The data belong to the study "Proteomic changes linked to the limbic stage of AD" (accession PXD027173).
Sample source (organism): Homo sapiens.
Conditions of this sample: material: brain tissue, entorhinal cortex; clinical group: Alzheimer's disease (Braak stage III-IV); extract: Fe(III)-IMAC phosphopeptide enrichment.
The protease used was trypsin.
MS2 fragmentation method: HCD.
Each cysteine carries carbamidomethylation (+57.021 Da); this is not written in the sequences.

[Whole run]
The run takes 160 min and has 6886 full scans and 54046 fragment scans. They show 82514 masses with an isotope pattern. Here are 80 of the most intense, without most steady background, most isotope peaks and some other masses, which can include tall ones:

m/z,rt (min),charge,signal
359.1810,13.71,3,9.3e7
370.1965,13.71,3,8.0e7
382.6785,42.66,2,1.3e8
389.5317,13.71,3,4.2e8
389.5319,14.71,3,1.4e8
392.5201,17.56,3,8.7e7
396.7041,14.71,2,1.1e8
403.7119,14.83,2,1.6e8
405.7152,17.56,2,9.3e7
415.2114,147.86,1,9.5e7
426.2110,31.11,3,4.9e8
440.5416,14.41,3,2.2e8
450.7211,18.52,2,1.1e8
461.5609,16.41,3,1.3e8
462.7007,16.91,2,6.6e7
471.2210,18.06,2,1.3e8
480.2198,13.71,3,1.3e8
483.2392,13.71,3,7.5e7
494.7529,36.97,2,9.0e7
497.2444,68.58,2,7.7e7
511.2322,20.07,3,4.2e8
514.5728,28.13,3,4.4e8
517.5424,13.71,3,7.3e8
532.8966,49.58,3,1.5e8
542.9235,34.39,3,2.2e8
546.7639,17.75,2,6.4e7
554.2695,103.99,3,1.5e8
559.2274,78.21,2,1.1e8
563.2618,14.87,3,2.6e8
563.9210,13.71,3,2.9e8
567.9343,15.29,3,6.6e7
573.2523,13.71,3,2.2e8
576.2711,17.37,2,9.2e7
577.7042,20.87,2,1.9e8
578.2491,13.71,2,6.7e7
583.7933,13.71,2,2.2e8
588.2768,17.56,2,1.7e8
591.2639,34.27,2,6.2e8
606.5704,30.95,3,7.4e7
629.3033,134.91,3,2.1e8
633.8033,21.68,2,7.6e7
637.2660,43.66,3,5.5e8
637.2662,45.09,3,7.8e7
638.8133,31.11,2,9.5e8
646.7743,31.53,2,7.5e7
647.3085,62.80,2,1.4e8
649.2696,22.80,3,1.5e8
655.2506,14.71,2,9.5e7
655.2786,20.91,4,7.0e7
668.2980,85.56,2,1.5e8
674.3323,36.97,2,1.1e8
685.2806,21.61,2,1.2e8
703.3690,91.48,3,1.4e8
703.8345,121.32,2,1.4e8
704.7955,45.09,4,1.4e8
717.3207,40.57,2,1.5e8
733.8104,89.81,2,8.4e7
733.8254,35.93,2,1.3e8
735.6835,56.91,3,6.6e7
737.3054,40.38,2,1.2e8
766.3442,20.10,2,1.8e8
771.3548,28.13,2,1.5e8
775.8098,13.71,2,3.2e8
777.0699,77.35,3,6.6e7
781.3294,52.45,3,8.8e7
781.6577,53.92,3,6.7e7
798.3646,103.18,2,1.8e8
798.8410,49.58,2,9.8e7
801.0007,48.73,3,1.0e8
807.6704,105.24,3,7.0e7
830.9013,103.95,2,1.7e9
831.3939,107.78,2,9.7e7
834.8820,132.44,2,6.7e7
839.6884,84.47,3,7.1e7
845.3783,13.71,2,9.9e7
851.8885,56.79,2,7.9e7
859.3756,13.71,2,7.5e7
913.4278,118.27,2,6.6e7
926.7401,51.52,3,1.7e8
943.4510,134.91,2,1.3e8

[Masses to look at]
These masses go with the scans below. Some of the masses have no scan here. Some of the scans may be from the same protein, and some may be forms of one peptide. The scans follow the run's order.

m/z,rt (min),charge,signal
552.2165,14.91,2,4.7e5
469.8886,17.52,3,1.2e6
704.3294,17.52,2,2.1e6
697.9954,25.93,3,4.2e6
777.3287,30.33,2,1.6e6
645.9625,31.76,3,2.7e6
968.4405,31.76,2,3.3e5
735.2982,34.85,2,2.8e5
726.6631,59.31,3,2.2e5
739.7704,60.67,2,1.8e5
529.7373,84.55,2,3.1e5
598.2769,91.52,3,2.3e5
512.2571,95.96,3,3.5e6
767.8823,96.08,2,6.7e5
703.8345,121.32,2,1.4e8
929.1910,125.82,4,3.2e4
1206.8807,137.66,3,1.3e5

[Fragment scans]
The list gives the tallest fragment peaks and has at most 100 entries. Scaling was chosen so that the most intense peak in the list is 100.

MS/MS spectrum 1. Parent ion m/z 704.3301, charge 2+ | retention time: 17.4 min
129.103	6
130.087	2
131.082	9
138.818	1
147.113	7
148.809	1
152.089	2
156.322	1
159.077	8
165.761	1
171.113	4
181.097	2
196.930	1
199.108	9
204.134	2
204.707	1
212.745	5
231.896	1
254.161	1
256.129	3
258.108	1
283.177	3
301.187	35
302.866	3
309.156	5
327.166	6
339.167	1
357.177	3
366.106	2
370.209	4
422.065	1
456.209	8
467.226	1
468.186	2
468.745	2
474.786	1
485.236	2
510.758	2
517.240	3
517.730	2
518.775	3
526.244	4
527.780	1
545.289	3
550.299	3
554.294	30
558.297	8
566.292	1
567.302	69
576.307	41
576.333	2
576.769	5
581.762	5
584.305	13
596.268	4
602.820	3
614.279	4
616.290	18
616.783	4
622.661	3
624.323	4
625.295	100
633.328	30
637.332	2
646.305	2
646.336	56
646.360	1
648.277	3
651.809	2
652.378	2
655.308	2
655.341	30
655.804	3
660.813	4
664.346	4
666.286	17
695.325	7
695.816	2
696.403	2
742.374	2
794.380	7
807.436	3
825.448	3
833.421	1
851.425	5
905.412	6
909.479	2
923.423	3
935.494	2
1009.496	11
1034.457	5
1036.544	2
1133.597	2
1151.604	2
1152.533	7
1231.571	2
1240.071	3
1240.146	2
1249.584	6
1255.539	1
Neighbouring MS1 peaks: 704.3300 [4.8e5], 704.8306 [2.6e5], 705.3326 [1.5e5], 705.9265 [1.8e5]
What each peak is: y1 = 147.113, y2 = 204.134, y3 = 301.187, y4 = 468.186, y6 = 666.286, y7 = 794.380, y8 = 923.423, y9(2+) = 526.244, y10 = 1152.533, y10(2+) = 576.769, y11 = 1249.584, y11(2+) = 625.295, y12(2+) = 660.813, b2 = 159.077, b3 = 256.129, b4 = 357.177, b5 = 485.236, b6 = 614.279, b7 = 742.374, y1-18 = 129.103, y1-17 = 130.087, y3-18 = 283.177, y4-98 = 370.209, y6-18 = 648.277, y7-98 = 696.403, y8-98 = 825.448, y8-18 = 905.412, y9-17 = 1034.457, y9-18(2+) = 517.240, y9-17(2+) = 517.730, y10-98(2+) = 527.780, y11-98 = 1151.604, y11-18 = 1231.571, y11-98(2+) = 576.307, y11-18(2+) = 616.290, y11-17(2+) = 616.783, y12-18(2+) = 651.809, b4-18 = 339.167, b5-18 = 467.226, b6-18 = 596.268, b10-98 = 1009.496, a2 = 131.082, precursor-98(2+) = 655.341, precursor-18(2+) = 695.325, precursor-17(2+) = 695.816, internal-PT-28 = 171.113, internal-PT-18 = 181.097, internal-PT = 199.108, internal-QE = 258.108, internal-PTQ-18 = 309.156, internal-PTQ = 327.166, internal-PTS(ph) = 366.106, internal-PTQE = 456.209, internal-PTQEK = 584.305
Interpretation: SAPTQEKPTS(ph)PGK (prob. 0.99)

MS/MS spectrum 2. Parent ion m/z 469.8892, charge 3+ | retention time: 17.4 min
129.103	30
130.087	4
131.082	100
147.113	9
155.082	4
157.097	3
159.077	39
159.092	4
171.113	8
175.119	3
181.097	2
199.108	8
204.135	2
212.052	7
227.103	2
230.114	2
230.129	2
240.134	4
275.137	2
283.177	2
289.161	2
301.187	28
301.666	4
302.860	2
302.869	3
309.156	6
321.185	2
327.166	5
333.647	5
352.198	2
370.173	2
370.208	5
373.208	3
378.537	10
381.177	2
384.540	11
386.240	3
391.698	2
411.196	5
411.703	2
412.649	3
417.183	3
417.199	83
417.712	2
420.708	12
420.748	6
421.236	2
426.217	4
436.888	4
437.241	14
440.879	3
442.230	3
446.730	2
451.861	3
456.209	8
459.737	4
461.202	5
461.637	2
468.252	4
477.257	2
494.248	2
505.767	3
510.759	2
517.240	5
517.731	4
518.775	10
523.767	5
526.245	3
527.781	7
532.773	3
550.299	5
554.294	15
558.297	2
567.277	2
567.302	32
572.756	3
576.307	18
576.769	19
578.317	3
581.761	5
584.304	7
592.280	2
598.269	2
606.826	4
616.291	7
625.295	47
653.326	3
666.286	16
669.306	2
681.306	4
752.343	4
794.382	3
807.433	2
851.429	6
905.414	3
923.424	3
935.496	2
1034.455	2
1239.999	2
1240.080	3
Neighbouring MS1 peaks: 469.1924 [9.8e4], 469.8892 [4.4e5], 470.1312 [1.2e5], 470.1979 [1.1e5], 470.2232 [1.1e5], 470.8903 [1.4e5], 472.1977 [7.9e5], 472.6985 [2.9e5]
The same neutral mass as scan 1, in a different charge state and at about the same time. Recurring here: that scan's y2, y3, y6, y7, y8, y9(2+), y10(2+) and y11(2+).
What each peak is: y1 = 147.113, y2 = 204.135, y3 = 301.187, y6 = 666.286, y6(2+) = 333.647, y7 = 794.382, y8 = 923.424, y9(2+) = 526.245, y10(2+) = 576.769, y11(2+) = 625.295, y11(3+) = 417.199, y12(3+) = 440.879, b2 = 159.077, y1-18 = 129.103, y1-17 = 130.087, y3-18 = 283.177, y4-98 = 370.208, y8-18 = 905.414, y9-17 = 1034.455, y9-98(2+) = 477.257, y9-18(2+) = 517.240, y9-17(2+) = 517.731, y10-98(2+) = 527.781, y11-98(2+) = 576.307, y11-18(2+) = 616.291, b8-17(2+) = 411.703, a2 = 131.082, internal-PG = 155.082, internal-PT-28 = 171.113, internal-PT-18 = 181.097, internal-PT = 199.108, internal-TQ = 230.114, internal-PTQ-18 = 309.156, internal-PTQ = 327.166, internal-PTQE = 456.209, internal-PTQEK = 584.304
Interpretation: SAPTQEKPTS(ph)PGK (prob. 0.95); else SAPTQEKPT(ph)SPGK (prob. 0.05)

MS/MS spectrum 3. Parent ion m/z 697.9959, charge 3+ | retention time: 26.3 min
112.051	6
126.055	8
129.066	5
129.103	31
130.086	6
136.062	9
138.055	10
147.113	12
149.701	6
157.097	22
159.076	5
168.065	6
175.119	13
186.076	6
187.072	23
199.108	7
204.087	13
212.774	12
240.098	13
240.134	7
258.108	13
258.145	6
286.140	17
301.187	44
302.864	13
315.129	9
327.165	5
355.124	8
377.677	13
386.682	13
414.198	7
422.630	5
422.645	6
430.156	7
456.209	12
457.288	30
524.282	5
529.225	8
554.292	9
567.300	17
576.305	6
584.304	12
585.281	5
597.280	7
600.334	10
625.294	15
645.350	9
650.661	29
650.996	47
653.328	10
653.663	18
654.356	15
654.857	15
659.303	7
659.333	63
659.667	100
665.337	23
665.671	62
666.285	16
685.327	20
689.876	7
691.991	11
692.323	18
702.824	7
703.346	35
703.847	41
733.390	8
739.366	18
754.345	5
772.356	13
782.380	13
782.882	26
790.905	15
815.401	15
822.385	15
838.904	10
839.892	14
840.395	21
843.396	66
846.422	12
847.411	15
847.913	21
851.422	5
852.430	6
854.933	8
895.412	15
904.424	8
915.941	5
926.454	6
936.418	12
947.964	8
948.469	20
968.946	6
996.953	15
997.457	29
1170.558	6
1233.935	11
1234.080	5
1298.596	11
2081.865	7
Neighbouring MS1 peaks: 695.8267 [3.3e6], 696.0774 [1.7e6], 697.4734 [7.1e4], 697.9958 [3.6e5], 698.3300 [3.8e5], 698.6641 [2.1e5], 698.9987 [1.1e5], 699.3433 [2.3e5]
Relative to scan 2, the neutral mass is about 684.32 Da heavier. Shared peaks include scan 2's y1, y3, y6 and y11(2+). Moved by the same mass: that scan's b2 to 843.396 (b8 here).
What each peak is: y1 = 147.113, y3 = 301.187, y6 = 666.285, y11(2+) = 625.294, b6 = 685.327, b7 = 772.356, b7(2+) = 386.682, b8 = 843.396, b11(2+) = 585.281, b12 = 1298.596, y1-18 = 129.103, y1-17 = 130.086, y11-98(2+) = 576.305, b7-18 = 754.345, b7-18(2+) = 377.677, b16-98(2+) = 847.411, b17-17(2+) = 936.418, a8 = 815.401, precursor-98(3+) = 665.337, precursor-18(3+) = 691.991, precursor-17(3+) = 692.323, internal-VGE = 286.140, internal-GEQ = 315.129, internal-PTQ = 327.165, internal-VGEQ = 414.198, internal-GEQD = 430.156, internal-PTQE = 456.209, internal-PTQEK = 584.304, b16-98(2+) M+1 = 847.913
Interpretation: RVGEQDSAPTQEKPTS(ph)PGK (prob. 0.80); else RVGEQDSAPTQEKPT(ph)SPGK (prob. 0.05)

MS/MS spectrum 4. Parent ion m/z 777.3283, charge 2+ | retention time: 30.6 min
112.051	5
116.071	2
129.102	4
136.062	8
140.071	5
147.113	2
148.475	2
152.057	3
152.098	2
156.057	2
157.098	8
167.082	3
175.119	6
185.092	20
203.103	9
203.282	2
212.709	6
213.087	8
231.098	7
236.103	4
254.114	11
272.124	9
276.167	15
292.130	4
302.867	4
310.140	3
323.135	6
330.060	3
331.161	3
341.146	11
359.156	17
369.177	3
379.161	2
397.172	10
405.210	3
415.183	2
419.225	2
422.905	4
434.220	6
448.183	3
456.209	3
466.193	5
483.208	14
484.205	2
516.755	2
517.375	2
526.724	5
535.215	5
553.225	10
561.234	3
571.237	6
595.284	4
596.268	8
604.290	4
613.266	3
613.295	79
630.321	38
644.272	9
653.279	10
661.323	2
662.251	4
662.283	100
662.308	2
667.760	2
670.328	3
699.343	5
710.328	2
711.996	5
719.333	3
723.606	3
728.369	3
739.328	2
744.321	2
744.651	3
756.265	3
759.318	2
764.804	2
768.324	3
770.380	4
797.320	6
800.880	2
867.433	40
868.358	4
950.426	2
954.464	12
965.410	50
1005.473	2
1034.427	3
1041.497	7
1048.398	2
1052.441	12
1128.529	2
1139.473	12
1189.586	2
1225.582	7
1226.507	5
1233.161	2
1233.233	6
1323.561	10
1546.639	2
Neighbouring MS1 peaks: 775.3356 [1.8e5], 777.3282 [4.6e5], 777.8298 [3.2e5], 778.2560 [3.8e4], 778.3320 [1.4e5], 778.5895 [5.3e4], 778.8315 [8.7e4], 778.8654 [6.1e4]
What each peak is: y1 = 175.119, y2 = 276.167, y3 = 405.210, y5 = 630.321, y6 = 797.320, y7 = 868.358, y8 = 965.410, y8(2+) = 483.208, y9 = 1052.441, y9(2+) = 526.724, y10 = 1139.473, y11 = 1226.507, y12 = 1323.561, y12(2+) = 662.283, b2 = 231.098, b4 = 415.183, y5-17 = 613.295, y6-98 = 699.343, y7-98 = 770.380, y8-98 = 867.433, y8-98(2+) = 434.220, y9-98 = 954.464, y9-18 = 1034.427, y10-98 = 1041.497, y10-18(2+) = 561.234, y11-98 = 1128.529, y12-98 = 1225.582, y12-18(2+) = 653.279, b2-18 = 213.087, b3-18 = 310.140, b4-18 = 397.172, b5-18 = 484.205, b6-18 = 571.237, b8-18 = 739.328, a2 = 203.103, precursor-18(2+) = 768.324, internal-PS-28 = 157.098, internal-PS-18 = 167.082, internal-PS = 185.092, internal-PSS-18 = 254.114, internal-PSS = 272.124, internal-QET-18 = 341.146, internal-QET = 359.156, internal-PQET = 456.209
Interpretation: ETPSSSPAS(ph)PQETR (prob. 0.99)

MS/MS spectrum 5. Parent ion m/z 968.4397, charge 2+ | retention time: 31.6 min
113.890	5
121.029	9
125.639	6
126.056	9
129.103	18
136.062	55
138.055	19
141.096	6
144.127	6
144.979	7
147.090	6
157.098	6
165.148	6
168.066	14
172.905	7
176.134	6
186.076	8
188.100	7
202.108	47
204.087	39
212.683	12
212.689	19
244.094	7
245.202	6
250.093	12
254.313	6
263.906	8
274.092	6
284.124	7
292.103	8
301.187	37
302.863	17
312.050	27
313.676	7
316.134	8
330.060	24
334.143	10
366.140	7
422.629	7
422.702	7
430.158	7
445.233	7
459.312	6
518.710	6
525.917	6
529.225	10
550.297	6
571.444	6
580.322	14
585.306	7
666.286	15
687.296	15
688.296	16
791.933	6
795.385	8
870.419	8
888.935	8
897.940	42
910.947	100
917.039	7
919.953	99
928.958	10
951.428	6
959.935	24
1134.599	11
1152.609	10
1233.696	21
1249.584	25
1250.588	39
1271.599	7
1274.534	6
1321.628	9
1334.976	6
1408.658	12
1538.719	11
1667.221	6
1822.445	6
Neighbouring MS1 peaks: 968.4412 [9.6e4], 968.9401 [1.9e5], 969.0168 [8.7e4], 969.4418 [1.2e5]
Compared with scan 2, the neutral mass is about 528.22 Da heavier. The peaks in common include that scan's y3 and y6. Moved by the same mass: that scan's b2 to 687.296 (b7 here).
What each peak is: y3 = 301.187, y6 = 666.286, y11 = 1249.584, b2 = 157.098, b5 = 529.225, b7 = 687.296, a2 = 129.103, precursor-17(2+) = 959.935
Interpretation: VGEQDSAPTQEKPTS(ph)PGK (prob. 0.85); else VGEQDSAPTQEKPT(ph)SPGK (prob. 0.05)

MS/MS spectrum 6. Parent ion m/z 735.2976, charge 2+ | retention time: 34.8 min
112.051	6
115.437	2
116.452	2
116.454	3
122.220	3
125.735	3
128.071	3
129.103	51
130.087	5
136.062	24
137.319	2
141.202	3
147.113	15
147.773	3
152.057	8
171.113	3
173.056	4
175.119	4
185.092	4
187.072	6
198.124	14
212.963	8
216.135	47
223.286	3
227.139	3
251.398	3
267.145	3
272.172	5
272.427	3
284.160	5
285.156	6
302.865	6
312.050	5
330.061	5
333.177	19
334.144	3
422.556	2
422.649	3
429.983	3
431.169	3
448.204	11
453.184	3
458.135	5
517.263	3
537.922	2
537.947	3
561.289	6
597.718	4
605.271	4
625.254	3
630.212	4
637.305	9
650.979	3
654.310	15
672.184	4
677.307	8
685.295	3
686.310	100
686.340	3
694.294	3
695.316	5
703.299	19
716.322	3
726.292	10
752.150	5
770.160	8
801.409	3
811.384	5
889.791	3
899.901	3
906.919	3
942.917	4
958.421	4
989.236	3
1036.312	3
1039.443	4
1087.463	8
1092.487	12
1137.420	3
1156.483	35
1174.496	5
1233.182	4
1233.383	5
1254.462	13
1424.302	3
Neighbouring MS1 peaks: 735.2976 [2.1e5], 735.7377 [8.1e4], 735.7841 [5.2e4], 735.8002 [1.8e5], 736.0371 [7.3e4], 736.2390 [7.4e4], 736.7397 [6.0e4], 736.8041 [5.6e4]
What each peak is: y1 = 147.113, y3 = 333.177, y4 = 448.204, y5 = 561.289, y7 = 811.384, y8 = 958.421, y9 = 1087.463, y10 = 1254.462, b2 = 216.135, b9 = 1137.420, b10(2+) = 597.718, y1-18 = 129.103, y1-17 = 130.087, y10-98 = 1156.483, b2-18 = 198.124, b3-98 = 285.156, b9-98 = 1039.443, precursor-98(2+) = 686.310, precursor-64(2+) = 703.299, precursor-18(2+) = 726.292, internal-DG = 173.056, internal-GE = 187.072
Interpretation: SKS(ph)EM(ox)SYIDGEK (prob. 0.95)

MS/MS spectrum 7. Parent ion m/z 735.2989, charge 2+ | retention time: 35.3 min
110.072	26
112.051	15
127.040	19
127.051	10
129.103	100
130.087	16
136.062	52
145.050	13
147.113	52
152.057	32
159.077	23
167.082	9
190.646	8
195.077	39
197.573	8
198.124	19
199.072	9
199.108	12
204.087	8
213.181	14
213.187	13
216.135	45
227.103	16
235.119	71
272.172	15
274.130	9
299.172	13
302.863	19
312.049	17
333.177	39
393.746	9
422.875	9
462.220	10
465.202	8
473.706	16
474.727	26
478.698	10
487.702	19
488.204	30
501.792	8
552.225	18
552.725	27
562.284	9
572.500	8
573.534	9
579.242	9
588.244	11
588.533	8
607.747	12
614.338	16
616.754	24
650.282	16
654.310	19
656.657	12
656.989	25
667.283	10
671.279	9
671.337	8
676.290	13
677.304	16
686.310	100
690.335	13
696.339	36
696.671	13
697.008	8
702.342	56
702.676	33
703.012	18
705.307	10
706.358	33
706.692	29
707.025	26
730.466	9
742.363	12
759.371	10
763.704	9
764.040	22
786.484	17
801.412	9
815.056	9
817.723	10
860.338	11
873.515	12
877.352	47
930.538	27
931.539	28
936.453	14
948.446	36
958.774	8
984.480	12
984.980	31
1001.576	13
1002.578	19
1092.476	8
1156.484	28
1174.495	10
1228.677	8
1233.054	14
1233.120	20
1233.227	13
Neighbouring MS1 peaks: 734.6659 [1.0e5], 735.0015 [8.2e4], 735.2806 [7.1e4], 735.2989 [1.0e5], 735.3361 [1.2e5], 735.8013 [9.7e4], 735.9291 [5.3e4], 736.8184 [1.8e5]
The same precursor as scan 6. A modification may sit on another residue here, which would move the fragments between the two sites. Shared peaks include scan 6's b2, y1 and y3.
What each peak is: y1 = 147.113, y3 = 333.177, b2 = 216.135, b5 = 579.242, y1-18 = 129.103, y1-17 = 130.087, y10-98 = 1156.484, b2-18 = 198.124, b2-17 = 199.108, precursor-98(2+) = 686.310
Interpretation: SKSEM(ox)S(ph)YIDGEK (prob. 0.55); else SKS(ph)EM(ox)SYIDGEK (prob. 0.30)

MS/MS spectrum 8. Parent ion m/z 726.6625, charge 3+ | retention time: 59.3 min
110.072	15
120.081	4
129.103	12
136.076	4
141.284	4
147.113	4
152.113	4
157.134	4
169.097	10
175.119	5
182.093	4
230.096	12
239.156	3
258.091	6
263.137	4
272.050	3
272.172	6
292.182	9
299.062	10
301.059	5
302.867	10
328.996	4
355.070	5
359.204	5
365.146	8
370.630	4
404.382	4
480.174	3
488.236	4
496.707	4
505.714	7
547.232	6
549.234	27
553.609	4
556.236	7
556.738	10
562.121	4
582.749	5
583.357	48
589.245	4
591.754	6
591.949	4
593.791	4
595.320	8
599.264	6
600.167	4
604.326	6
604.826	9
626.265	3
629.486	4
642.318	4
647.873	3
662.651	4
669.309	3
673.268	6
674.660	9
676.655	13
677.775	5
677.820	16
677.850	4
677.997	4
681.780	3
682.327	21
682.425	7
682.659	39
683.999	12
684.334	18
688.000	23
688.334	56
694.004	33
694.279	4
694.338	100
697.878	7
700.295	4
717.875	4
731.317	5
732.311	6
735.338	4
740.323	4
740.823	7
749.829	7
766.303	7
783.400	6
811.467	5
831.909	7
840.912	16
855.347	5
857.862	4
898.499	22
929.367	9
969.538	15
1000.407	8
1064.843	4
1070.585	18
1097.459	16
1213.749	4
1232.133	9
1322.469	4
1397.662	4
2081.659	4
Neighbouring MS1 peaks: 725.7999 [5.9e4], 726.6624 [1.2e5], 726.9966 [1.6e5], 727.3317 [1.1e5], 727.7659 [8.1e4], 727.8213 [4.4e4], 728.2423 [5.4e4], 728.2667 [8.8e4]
What each peak is: y1 = 175.119, y2 = 272.172, y5 = 583.357, y5(2+) = 292.182, y6 = 682.425, y7 = 811.467, y8 = 898.499, y9 = 969.538, y10 = 1070.585, y11(2+) = 604.326, y15(2+) = 783.400, y16(2+) = 840.912, y11-18(2+) = 595.320, y16-18(2+) = 831.909, b10-98(2+) = 505.714, b11-98(2+) = 556.236, b12-98(2+) = 591.754, precursor-98(3+) = 694.004, imm(H) = 110.072, b11-98(2+) M+1 = 556.738
Interpretation: S(ph)SDKDGDSVHTASEVPLTPR (prob. 0.75); else SS(ph)DKDGDSVHTASEVPLTPR (prob. 0.20)

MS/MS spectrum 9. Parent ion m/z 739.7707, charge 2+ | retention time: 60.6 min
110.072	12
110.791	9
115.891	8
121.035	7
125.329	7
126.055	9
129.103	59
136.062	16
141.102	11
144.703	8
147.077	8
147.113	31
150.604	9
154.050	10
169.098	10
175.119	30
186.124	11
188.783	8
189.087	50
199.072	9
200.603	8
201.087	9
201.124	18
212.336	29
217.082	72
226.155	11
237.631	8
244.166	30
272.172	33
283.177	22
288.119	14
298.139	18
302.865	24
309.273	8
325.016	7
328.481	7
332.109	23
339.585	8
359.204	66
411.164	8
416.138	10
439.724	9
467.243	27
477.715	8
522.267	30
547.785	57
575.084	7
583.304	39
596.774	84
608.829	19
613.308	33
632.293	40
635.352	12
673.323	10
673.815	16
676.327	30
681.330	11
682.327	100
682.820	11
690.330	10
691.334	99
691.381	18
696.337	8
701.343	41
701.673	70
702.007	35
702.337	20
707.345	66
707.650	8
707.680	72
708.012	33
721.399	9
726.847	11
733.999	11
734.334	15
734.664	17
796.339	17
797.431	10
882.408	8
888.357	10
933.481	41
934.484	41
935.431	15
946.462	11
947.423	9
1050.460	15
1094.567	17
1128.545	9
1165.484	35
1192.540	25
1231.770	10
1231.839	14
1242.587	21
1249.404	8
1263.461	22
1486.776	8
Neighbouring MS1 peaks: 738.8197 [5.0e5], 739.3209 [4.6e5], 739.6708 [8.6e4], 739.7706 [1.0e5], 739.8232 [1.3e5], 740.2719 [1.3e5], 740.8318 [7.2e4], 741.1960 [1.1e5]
What each peak is: y1 = 175.119, y2 = 272.172, y3 = 359.204, y4 = 522.267, y5 = 635.352, b2 = 217.082, b3 = 332.109, b2-18 = 199.072, a2 = 189.087
Interpretation: SEDDDS(ph)DLYSPR (prob. 0.90)

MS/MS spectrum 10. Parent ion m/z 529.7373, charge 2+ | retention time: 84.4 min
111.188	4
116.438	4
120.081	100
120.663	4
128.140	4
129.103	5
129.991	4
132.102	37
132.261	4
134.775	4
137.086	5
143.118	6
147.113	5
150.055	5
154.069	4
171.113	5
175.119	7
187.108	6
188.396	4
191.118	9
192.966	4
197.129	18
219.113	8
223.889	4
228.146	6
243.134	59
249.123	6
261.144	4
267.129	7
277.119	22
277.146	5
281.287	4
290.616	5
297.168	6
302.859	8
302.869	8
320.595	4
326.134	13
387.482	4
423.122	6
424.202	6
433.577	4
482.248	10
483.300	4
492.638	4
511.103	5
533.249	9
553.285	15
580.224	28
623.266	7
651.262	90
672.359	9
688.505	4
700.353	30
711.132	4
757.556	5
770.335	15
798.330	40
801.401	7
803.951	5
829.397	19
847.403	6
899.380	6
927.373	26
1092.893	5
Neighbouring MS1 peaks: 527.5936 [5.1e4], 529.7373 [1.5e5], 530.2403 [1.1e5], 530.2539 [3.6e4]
What each peak is: y1 = 132.102, y2 = 261.144, b2 = 228.146, b5 = 580.224, b5(2+) = 290.616, b6 = 651.262, b6(2+) = 326.134, b7 = 798.330, b8 = 927.373, y2-18 = 243.134, b3-98 = 297.168, b5-98 = 482.248, b6-98 = 553.285, b6-98(2+) = 277.146, b7-98 = 700.353, b8-98 = 829.397, a6 = 623.266, a7 = 770.335, a8 = 899.380, internal-AF-28 = 191.118, internal-AF = 219.113, internal-FE-28 = 249.123, internal-FE = 277.119, imm(F) = 120.081
Interpretation: RAS(ph)GQAFEL (prob. 0.99)

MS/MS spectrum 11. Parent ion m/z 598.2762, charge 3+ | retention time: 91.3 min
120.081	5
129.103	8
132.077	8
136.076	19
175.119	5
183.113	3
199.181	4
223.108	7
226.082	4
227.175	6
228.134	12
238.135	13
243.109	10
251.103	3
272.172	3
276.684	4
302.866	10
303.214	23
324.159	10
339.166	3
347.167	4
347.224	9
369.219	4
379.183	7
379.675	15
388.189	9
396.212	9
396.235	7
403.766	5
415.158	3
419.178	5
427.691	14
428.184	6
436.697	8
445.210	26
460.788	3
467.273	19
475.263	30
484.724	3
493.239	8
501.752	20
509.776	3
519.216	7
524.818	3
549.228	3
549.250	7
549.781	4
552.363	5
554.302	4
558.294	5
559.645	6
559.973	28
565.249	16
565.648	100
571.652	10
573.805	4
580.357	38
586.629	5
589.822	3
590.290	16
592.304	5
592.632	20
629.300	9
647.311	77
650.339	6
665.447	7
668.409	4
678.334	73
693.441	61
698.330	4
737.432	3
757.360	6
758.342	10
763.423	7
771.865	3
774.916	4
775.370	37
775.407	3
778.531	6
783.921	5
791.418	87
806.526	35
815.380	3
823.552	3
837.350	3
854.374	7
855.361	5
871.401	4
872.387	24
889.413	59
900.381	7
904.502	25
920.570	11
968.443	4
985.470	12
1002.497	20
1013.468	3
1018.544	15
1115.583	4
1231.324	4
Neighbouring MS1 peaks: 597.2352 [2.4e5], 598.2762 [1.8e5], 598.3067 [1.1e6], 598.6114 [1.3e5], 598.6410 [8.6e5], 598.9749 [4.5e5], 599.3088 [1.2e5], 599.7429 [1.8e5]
What each peak is: y1 = 175.119, y2 = 272.172, y6 = 668.409, y10(2+) = 590.290, y12(2+) = 698.330, y13(2+) = 771.865, y14(2+) = 815.380, b2 = 251.103, y7-98 = 737.432, y7-98(2+) = 369.219, a2 = 223.108, imm(F) = 120.081, imm(Y) = 136.076
Interpretation: YSFSEDTKS(ph)PLSVPR (prob. 0.85)

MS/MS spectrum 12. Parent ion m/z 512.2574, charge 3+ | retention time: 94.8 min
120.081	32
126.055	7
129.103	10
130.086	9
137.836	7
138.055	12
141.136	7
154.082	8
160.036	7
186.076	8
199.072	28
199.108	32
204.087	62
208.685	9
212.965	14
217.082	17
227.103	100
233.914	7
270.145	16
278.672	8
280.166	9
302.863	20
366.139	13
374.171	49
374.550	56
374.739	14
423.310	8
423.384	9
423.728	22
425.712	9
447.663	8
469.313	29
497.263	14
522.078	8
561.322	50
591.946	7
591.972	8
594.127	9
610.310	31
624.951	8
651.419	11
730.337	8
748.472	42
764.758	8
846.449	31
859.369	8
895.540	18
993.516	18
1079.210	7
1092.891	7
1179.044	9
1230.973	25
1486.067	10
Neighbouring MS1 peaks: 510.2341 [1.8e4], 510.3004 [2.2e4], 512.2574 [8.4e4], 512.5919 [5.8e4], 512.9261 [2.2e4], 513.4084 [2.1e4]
What each peak is: y4 = 469.313, y7 = 846.449, y7(2+) = 423.728, y8 = 993.516, y8(2+) = 497.263, y10(2+) = 610.310, b2 = 217.082, y1-18 = 129.103, y1-17 = 130.086, y6-98 = 651.419, y7-98 = 748.472, y7-98(2+) = 374.739, y8-98 = 895.540, y10-98(2+) = 561.322, b2-18 = 199.072, internal-PEF = 374.171, imm(F) = 120.081
Interpretation: ESVPEFPLS(ph)PPKK (prob. 0.99)

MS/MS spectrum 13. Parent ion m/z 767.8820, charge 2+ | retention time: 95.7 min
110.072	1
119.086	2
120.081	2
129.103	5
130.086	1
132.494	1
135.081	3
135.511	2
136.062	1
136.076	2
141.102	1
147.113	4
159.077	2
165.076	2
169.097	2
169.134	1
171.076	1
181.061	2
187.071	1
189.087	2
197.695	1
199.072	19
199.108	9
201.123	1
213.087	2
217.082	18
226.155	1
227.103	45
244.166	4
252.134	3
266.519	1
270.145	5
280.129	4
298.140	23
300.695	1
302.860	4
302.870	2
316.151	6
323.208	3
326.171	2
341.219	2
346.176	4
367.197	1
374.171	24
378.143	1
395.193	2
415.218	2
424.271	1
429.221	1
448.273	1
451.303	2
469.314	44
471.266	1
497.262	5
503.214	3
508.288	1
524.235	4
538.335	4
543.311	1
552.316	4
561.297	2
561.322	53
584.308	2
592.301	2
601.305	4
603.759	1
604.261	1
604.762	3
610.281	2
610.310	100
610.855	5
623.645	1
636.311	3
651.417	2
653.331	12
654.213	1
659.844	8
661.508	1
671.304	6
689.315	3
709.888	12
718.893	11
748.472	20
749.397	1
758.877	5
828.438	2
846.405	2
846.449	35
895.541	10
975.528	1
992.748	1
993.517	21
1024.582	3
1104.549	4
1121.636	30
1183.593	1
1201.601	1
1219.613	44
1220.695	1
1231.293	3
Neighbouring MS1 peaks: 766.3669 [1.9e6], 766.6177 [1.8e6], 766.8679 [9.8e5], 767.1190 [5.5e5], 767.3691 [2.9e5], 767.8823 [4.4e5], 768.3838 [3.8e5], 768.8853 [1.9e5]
The same neutral mass as scan 12, at another charge. Shared peaks include scan 12's b2, y4, y7, y8, y8(2+) and y10(2+).
What each peak is: y1 = 147.113, y4 = 469.314, y5 = 636.311, y6 = 749.397, y7 = 846.449, y8 = 993.517, y8(2+) = 497.262, y10 = 1219.613, y10(2+) = 610.310, y11(2+) = 659.844, b2 = 217.082, b3 = 316.151, b6 = 689.315, y1-18 = 129.103, y1-17 = 130.086, y4-18 = 451.303, y5-98 = 538.335, y6-98 = 651.417, y7-98 = 748.472, y7-18 = 828.438, y7-17(2+) = 415.218, y8-98 = 895.541, y8-98(2+) = 448.273, y9-98 = 1024.582, y9-18 = 1104.549, y10-98 = 1121.636, y10-18 = 1201.601, y10-98(2+) = 561.322, y10-18(2+) = 601.305, y11-98 = 1220.695, y11-98(2+) = 610.855, b2-18 = 199.072, b3-18 = 298.140, b4-18 = 395.193, b5-18 = 524.235, b6-18 = 671.304, a2 = 189.087, precursor-98(2+) = 718.893, precursor-18(2+) = 758.877, internal-PE-28 = 199.108, internal-PK = 226.155, internal-PE = 227.103, internal-PPK = 323.208, internal-VPE = 326.171, internal-PEF = 374.171, internal-PLS(ph) = 378.143, internal-PEFPL = 584.308, imm(F) = 120.081
Interpretation: ESVPEFPLS(ph)PPKK (prob. 0.99)

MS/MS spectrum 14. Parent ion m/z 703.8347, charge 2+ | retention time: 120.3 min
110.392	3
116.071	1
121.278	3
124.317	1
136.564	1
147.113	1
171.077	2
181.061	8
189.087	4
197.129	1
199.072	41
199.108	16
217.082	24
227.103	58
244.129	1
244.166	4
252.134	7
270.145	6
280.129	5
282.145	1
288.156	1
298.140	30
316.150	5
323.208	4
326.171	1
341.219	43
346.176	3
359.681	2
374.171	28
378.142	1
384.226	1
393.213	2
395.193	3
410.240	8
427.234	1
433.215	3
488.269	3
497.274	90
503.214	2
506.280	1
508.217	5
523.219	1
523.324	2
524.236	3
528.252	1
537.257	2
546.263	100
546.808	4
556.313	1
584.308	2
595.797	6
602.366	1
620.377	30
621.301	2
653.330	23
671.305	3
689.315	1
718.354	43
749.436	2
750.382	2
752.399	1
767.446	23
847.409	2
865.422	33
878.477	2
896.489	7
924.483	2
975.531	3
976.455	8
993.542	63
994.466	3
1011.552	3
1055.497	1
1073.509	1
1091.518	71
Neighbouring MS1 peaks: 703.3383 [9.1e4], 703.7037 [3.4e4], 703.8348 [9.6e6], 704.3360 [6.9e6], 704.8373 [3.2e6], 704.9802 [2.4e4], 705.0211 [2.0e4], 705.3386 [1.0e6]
Relative to scan 13, the neutral mass is about 128.09 Da lighter. The peaks in common include that scan's b2, b3, b6 and y1. Moved by the same mass: that scan's y4 to 341.219 (y3 here), y5 to 508.217 (y4 here), y6 to 621.301 (y5 here), y7 to 718.354 (y6 here), y8 to 865.422 (y7 here).
What each peak is: y1 = 147.113, y2 = 244.166, y3 = 341.219, y4 = 508.217, y5 = 621.301, y6 = 718.354, y6(2+) = 359.681, y7 = 865.422, y7(2+) = 433.215, y8 = 994.466, y9 = 1091.518, y9(2+) = 546.263, y10(2+) = 595.797, b2 = 217.082, b3 = 316.150, b6 = 689.315, y3-18 = 323.208, y4-98 = 410.240, y5-98 = 523.324, y6-98 = 620.377, y7-98 = 767.446, y7-18 = 847.409, y7-98(2+) = 384.226, y8-98 = 896.489, y8-18 = 976.455, y9-98 = 993.542, y9-18 = 1073.509, y9-98(2+) = 497.274, y9-18(2+) = 537.257, y10-98(2+) = 546.808, b2-18 = 199.072, b3-18 = 298.140, b4-18 = 395.193, b5-18 = 524.236, b6-18 = 671.305, a2 = 189.087, a3 = 288.156, internal-VP = 197.129, internal-PE-28 = 199.108, internal-PE = 227.103, internal-VPE = 326.171, internal-PEF = 374.171, internal-PLS(ph) = 378.142, internal-PEFPL = 584.308
Interpretation: ESVPEFPLS(ph)PPK (prob. 0.99)

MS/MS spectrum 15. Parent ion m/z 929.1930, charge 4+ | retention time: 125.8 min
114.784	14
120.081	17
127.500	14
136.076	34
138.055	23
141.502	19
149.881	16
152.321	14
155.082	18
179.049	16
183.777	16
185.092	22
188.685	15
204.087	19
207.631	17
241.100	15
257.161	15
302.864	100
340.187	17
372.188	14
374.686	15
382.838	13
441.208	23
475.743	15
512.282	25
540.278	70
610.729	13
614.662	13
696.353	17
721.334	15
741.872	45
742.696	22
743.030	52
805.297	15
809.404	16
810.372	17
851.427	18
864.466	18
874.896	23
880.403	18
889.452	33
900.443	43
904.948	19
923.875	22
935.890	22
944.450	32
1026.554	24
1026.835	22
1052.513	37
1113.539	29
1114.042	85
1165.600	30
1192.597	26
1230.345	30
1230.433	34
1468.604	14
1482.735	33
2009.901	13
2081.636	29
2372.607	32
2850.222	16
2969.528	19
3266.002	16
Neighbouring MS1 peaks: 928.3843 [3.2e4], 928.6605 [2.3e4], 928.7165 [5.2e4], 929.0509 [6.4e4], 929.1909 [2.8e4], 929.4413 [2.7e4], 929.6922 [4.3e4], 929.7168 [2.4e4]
What each peak is: y8 = 889.452, y9 = 1052.513, y10 = 1165.600, y13 = 1482.735, y13(2+) = 741.872, y20(2+) = 1113.539, y20(3+) = 742.696, b5 = 441.208, b6 = 540.278, b13-98 = 1192.597, a6 = 512.282, internal-PEI = 340.187, internal-SANV = 372.188, imm(F) = 120.081, imm(Y) = 136.076, y20(3+) M+1 = 743.030
Interpretation: APSANVPQSSAIS(ph)PTPEISSETPGYIYSSNFHAVK (prob. 0.45); else APSANVPQSS(ph)AISPTPEISSETPGYIYSSNFHAVK (prob. 0.20); else APSANVPQS(ph)SAISPTPEISSETPGYIYSSNFHAVK (prob. 0.15); else APSANVPQSSAISPT(ph)PEISSETPGYIYSSNFHAVK (prob. 0.05)

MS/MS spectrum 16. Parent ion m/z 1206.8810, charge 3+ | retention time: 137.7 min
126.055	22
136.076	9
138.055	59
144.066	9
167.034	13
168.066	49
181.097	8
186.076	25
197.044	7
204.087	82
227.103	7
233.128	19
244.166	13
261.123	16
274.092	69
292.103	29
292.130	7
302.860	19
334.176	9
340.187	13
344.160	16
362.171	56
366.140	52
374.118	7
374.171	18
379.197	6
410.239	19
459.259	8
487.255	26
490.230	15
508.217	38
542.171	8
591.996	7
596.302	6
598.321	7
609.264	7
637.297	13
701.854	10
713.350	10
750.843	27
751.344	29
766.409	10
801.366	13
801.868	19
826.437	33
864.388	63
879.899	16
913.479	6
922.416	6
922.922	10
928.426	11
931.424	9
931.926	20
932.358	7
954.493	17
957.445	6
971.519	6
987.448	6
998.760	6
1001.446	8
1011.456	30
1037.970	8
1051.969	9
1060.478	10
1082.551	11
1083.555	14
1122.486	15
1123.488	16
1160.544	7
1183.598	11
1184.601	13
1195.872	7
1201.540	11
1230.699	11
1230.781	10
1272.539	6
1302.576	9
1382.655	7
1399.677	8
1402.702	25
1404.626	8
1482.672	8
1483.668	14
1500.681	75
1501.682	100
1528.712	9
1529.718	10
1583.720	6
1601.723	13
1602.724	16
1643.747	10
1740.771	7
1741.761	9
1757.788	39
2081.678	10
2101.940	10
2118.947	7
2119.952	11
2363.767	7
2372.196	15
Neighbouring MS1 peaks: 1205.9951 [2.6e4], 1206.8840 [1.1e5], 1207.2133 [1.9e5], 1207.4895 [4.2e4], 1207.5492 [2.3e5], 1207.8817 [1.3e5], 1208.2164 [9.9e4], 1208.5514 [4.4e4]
What each peak is: y2 = 244.166, y4 = 508.217, y5 = 609.264, y8 = 864.388, y9 = 1011.456, y11 = 1302.576, y13 = 1500.681, y13(2+) = 750.843, y14 = 1601.723, y14(2+) = 801.366, y16(2+) = 931.424, b3 = 374.171, b4 = 487.255, b6 = 713.350, b7 = 826.437, b8 = 954.493, b9 = 1082.551, b10 = 1183.598, b12 = 1399.677, b13 = 1528.712, b14 = 1643.747, b15 = 1757.788, b18 = 2118.947, y4-98 = 410.239, y6-98 = 598.321, y8-98 = 766.409, y9-98 = 913.479, y10-17 = 1122.486, y13-98 = 1402.702, y13-18 = 1482.672, y13-98(2+) = 701.854, y14-18 = 1583.720, y16-18(2+) = 922.416, b12-17 = 1382.655, b15-17 = 1740.771, b18-17 = 2101.940, a4 = 459.259, internal-PEL = 340.187, internal-PYT-18 = 344.160, internal-PYT = 362.171, internal-EED = 374.118, internal-PTYQ = 490.230, internal-PEIQQ = 596.302, internal-PTYQF = 637.297, imm(Y) = 136.076, y13(2+) M+1 = 751.344, y14(2+) M+1 = 801.868, y16-18(2+) M+1 = 922.922, y16(2+) M+1 = 931.926, y10-17 M+1 = 1123.488, b10 M+1 = 1184.601, y13-18 M+1 = 1483.668, y13 M+1 = 1501.682, b13 M+1 = 1529.718, y14 M+1 = 1602.724, b15-17 M+1 = 1741.761, b18 M+1 = 2119.952
Interpretation: FPELPEIQQTSEEDNPYTPTYQFPASTPS(ph)PK (prob. 0.99)

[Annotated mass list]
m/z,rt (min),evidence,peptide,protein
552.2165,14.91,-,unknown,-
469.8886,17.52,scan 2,SAPTQEKPTS(ph)PGK (site uncertain),SORBS1
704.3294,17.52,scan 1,SAPTQEKPTS(ph)PGK,SORBS1
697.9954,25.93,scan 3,RVGEQDSAPTQEKPTS(ph)PGK (site uncertain),SORBS1
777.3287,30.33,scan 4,ETPSSSPAS(ph)PQETR,SORBS1
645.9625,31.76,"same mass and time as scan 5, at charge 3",VGEQDSAPTQEKPTS(ph)PGK (site uncertain),SORBS1
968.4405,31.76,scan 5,VGEQDSAPTQEKPTS(ph)PGK (site uncertain),SORBS1
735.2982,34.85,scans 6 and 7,SKS(ph)EM(ox)SYIDGEK,SORBS1
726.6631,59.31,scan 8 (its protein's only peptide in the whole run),S(ph)SDKDGDSVHTASEVPLTPR (site uncertain),SYT17 (rests on one peptide)
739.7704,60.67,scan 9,SEDDDS(ph)DLYSPR,SORBS1
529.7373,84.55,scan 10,RAS(ph)GQAFEL,STMN1 (or a close relative)
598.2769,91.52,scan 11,YSFSEDTKS(ph)PLSVPR,SORBS1
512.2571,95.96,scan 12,ESVPEFPLS(ph)PPKK,STMN1
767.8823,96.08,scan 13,ESVPEFPLS(ph)PPKK,STMN1
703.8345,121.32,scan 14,ESVPEFPLS(ph)PPK,STMN1
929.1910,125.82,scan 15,APSANVPQSSAIS(ph)PTPEISSETPGYIYSSNFHAVK (site uncertain),SORBS1
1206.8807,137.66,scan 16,FPELPEIQQTSEEDNPYTPTYQFPASTPS(ph)PK,SORBS1

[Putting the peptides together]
- Scans 1, 2, 3, 4, 5, 6, 7, 9, 11, 15 and 16: 9 peptides of Sorbin and SH3 domain-containing protein 1 (SORBS1, Q9BX66). These scans cover residues 81-94, 335-353, 421-490 and 628-662 of its 1292 residues.
- Scans 10, 12, 13 and 14: 3 peptides of Stathmin (STMN1, P16949). These scans cover residues 14-22 and 30-42 of its 149 residues. 1 of the peptides could also come from a close relative.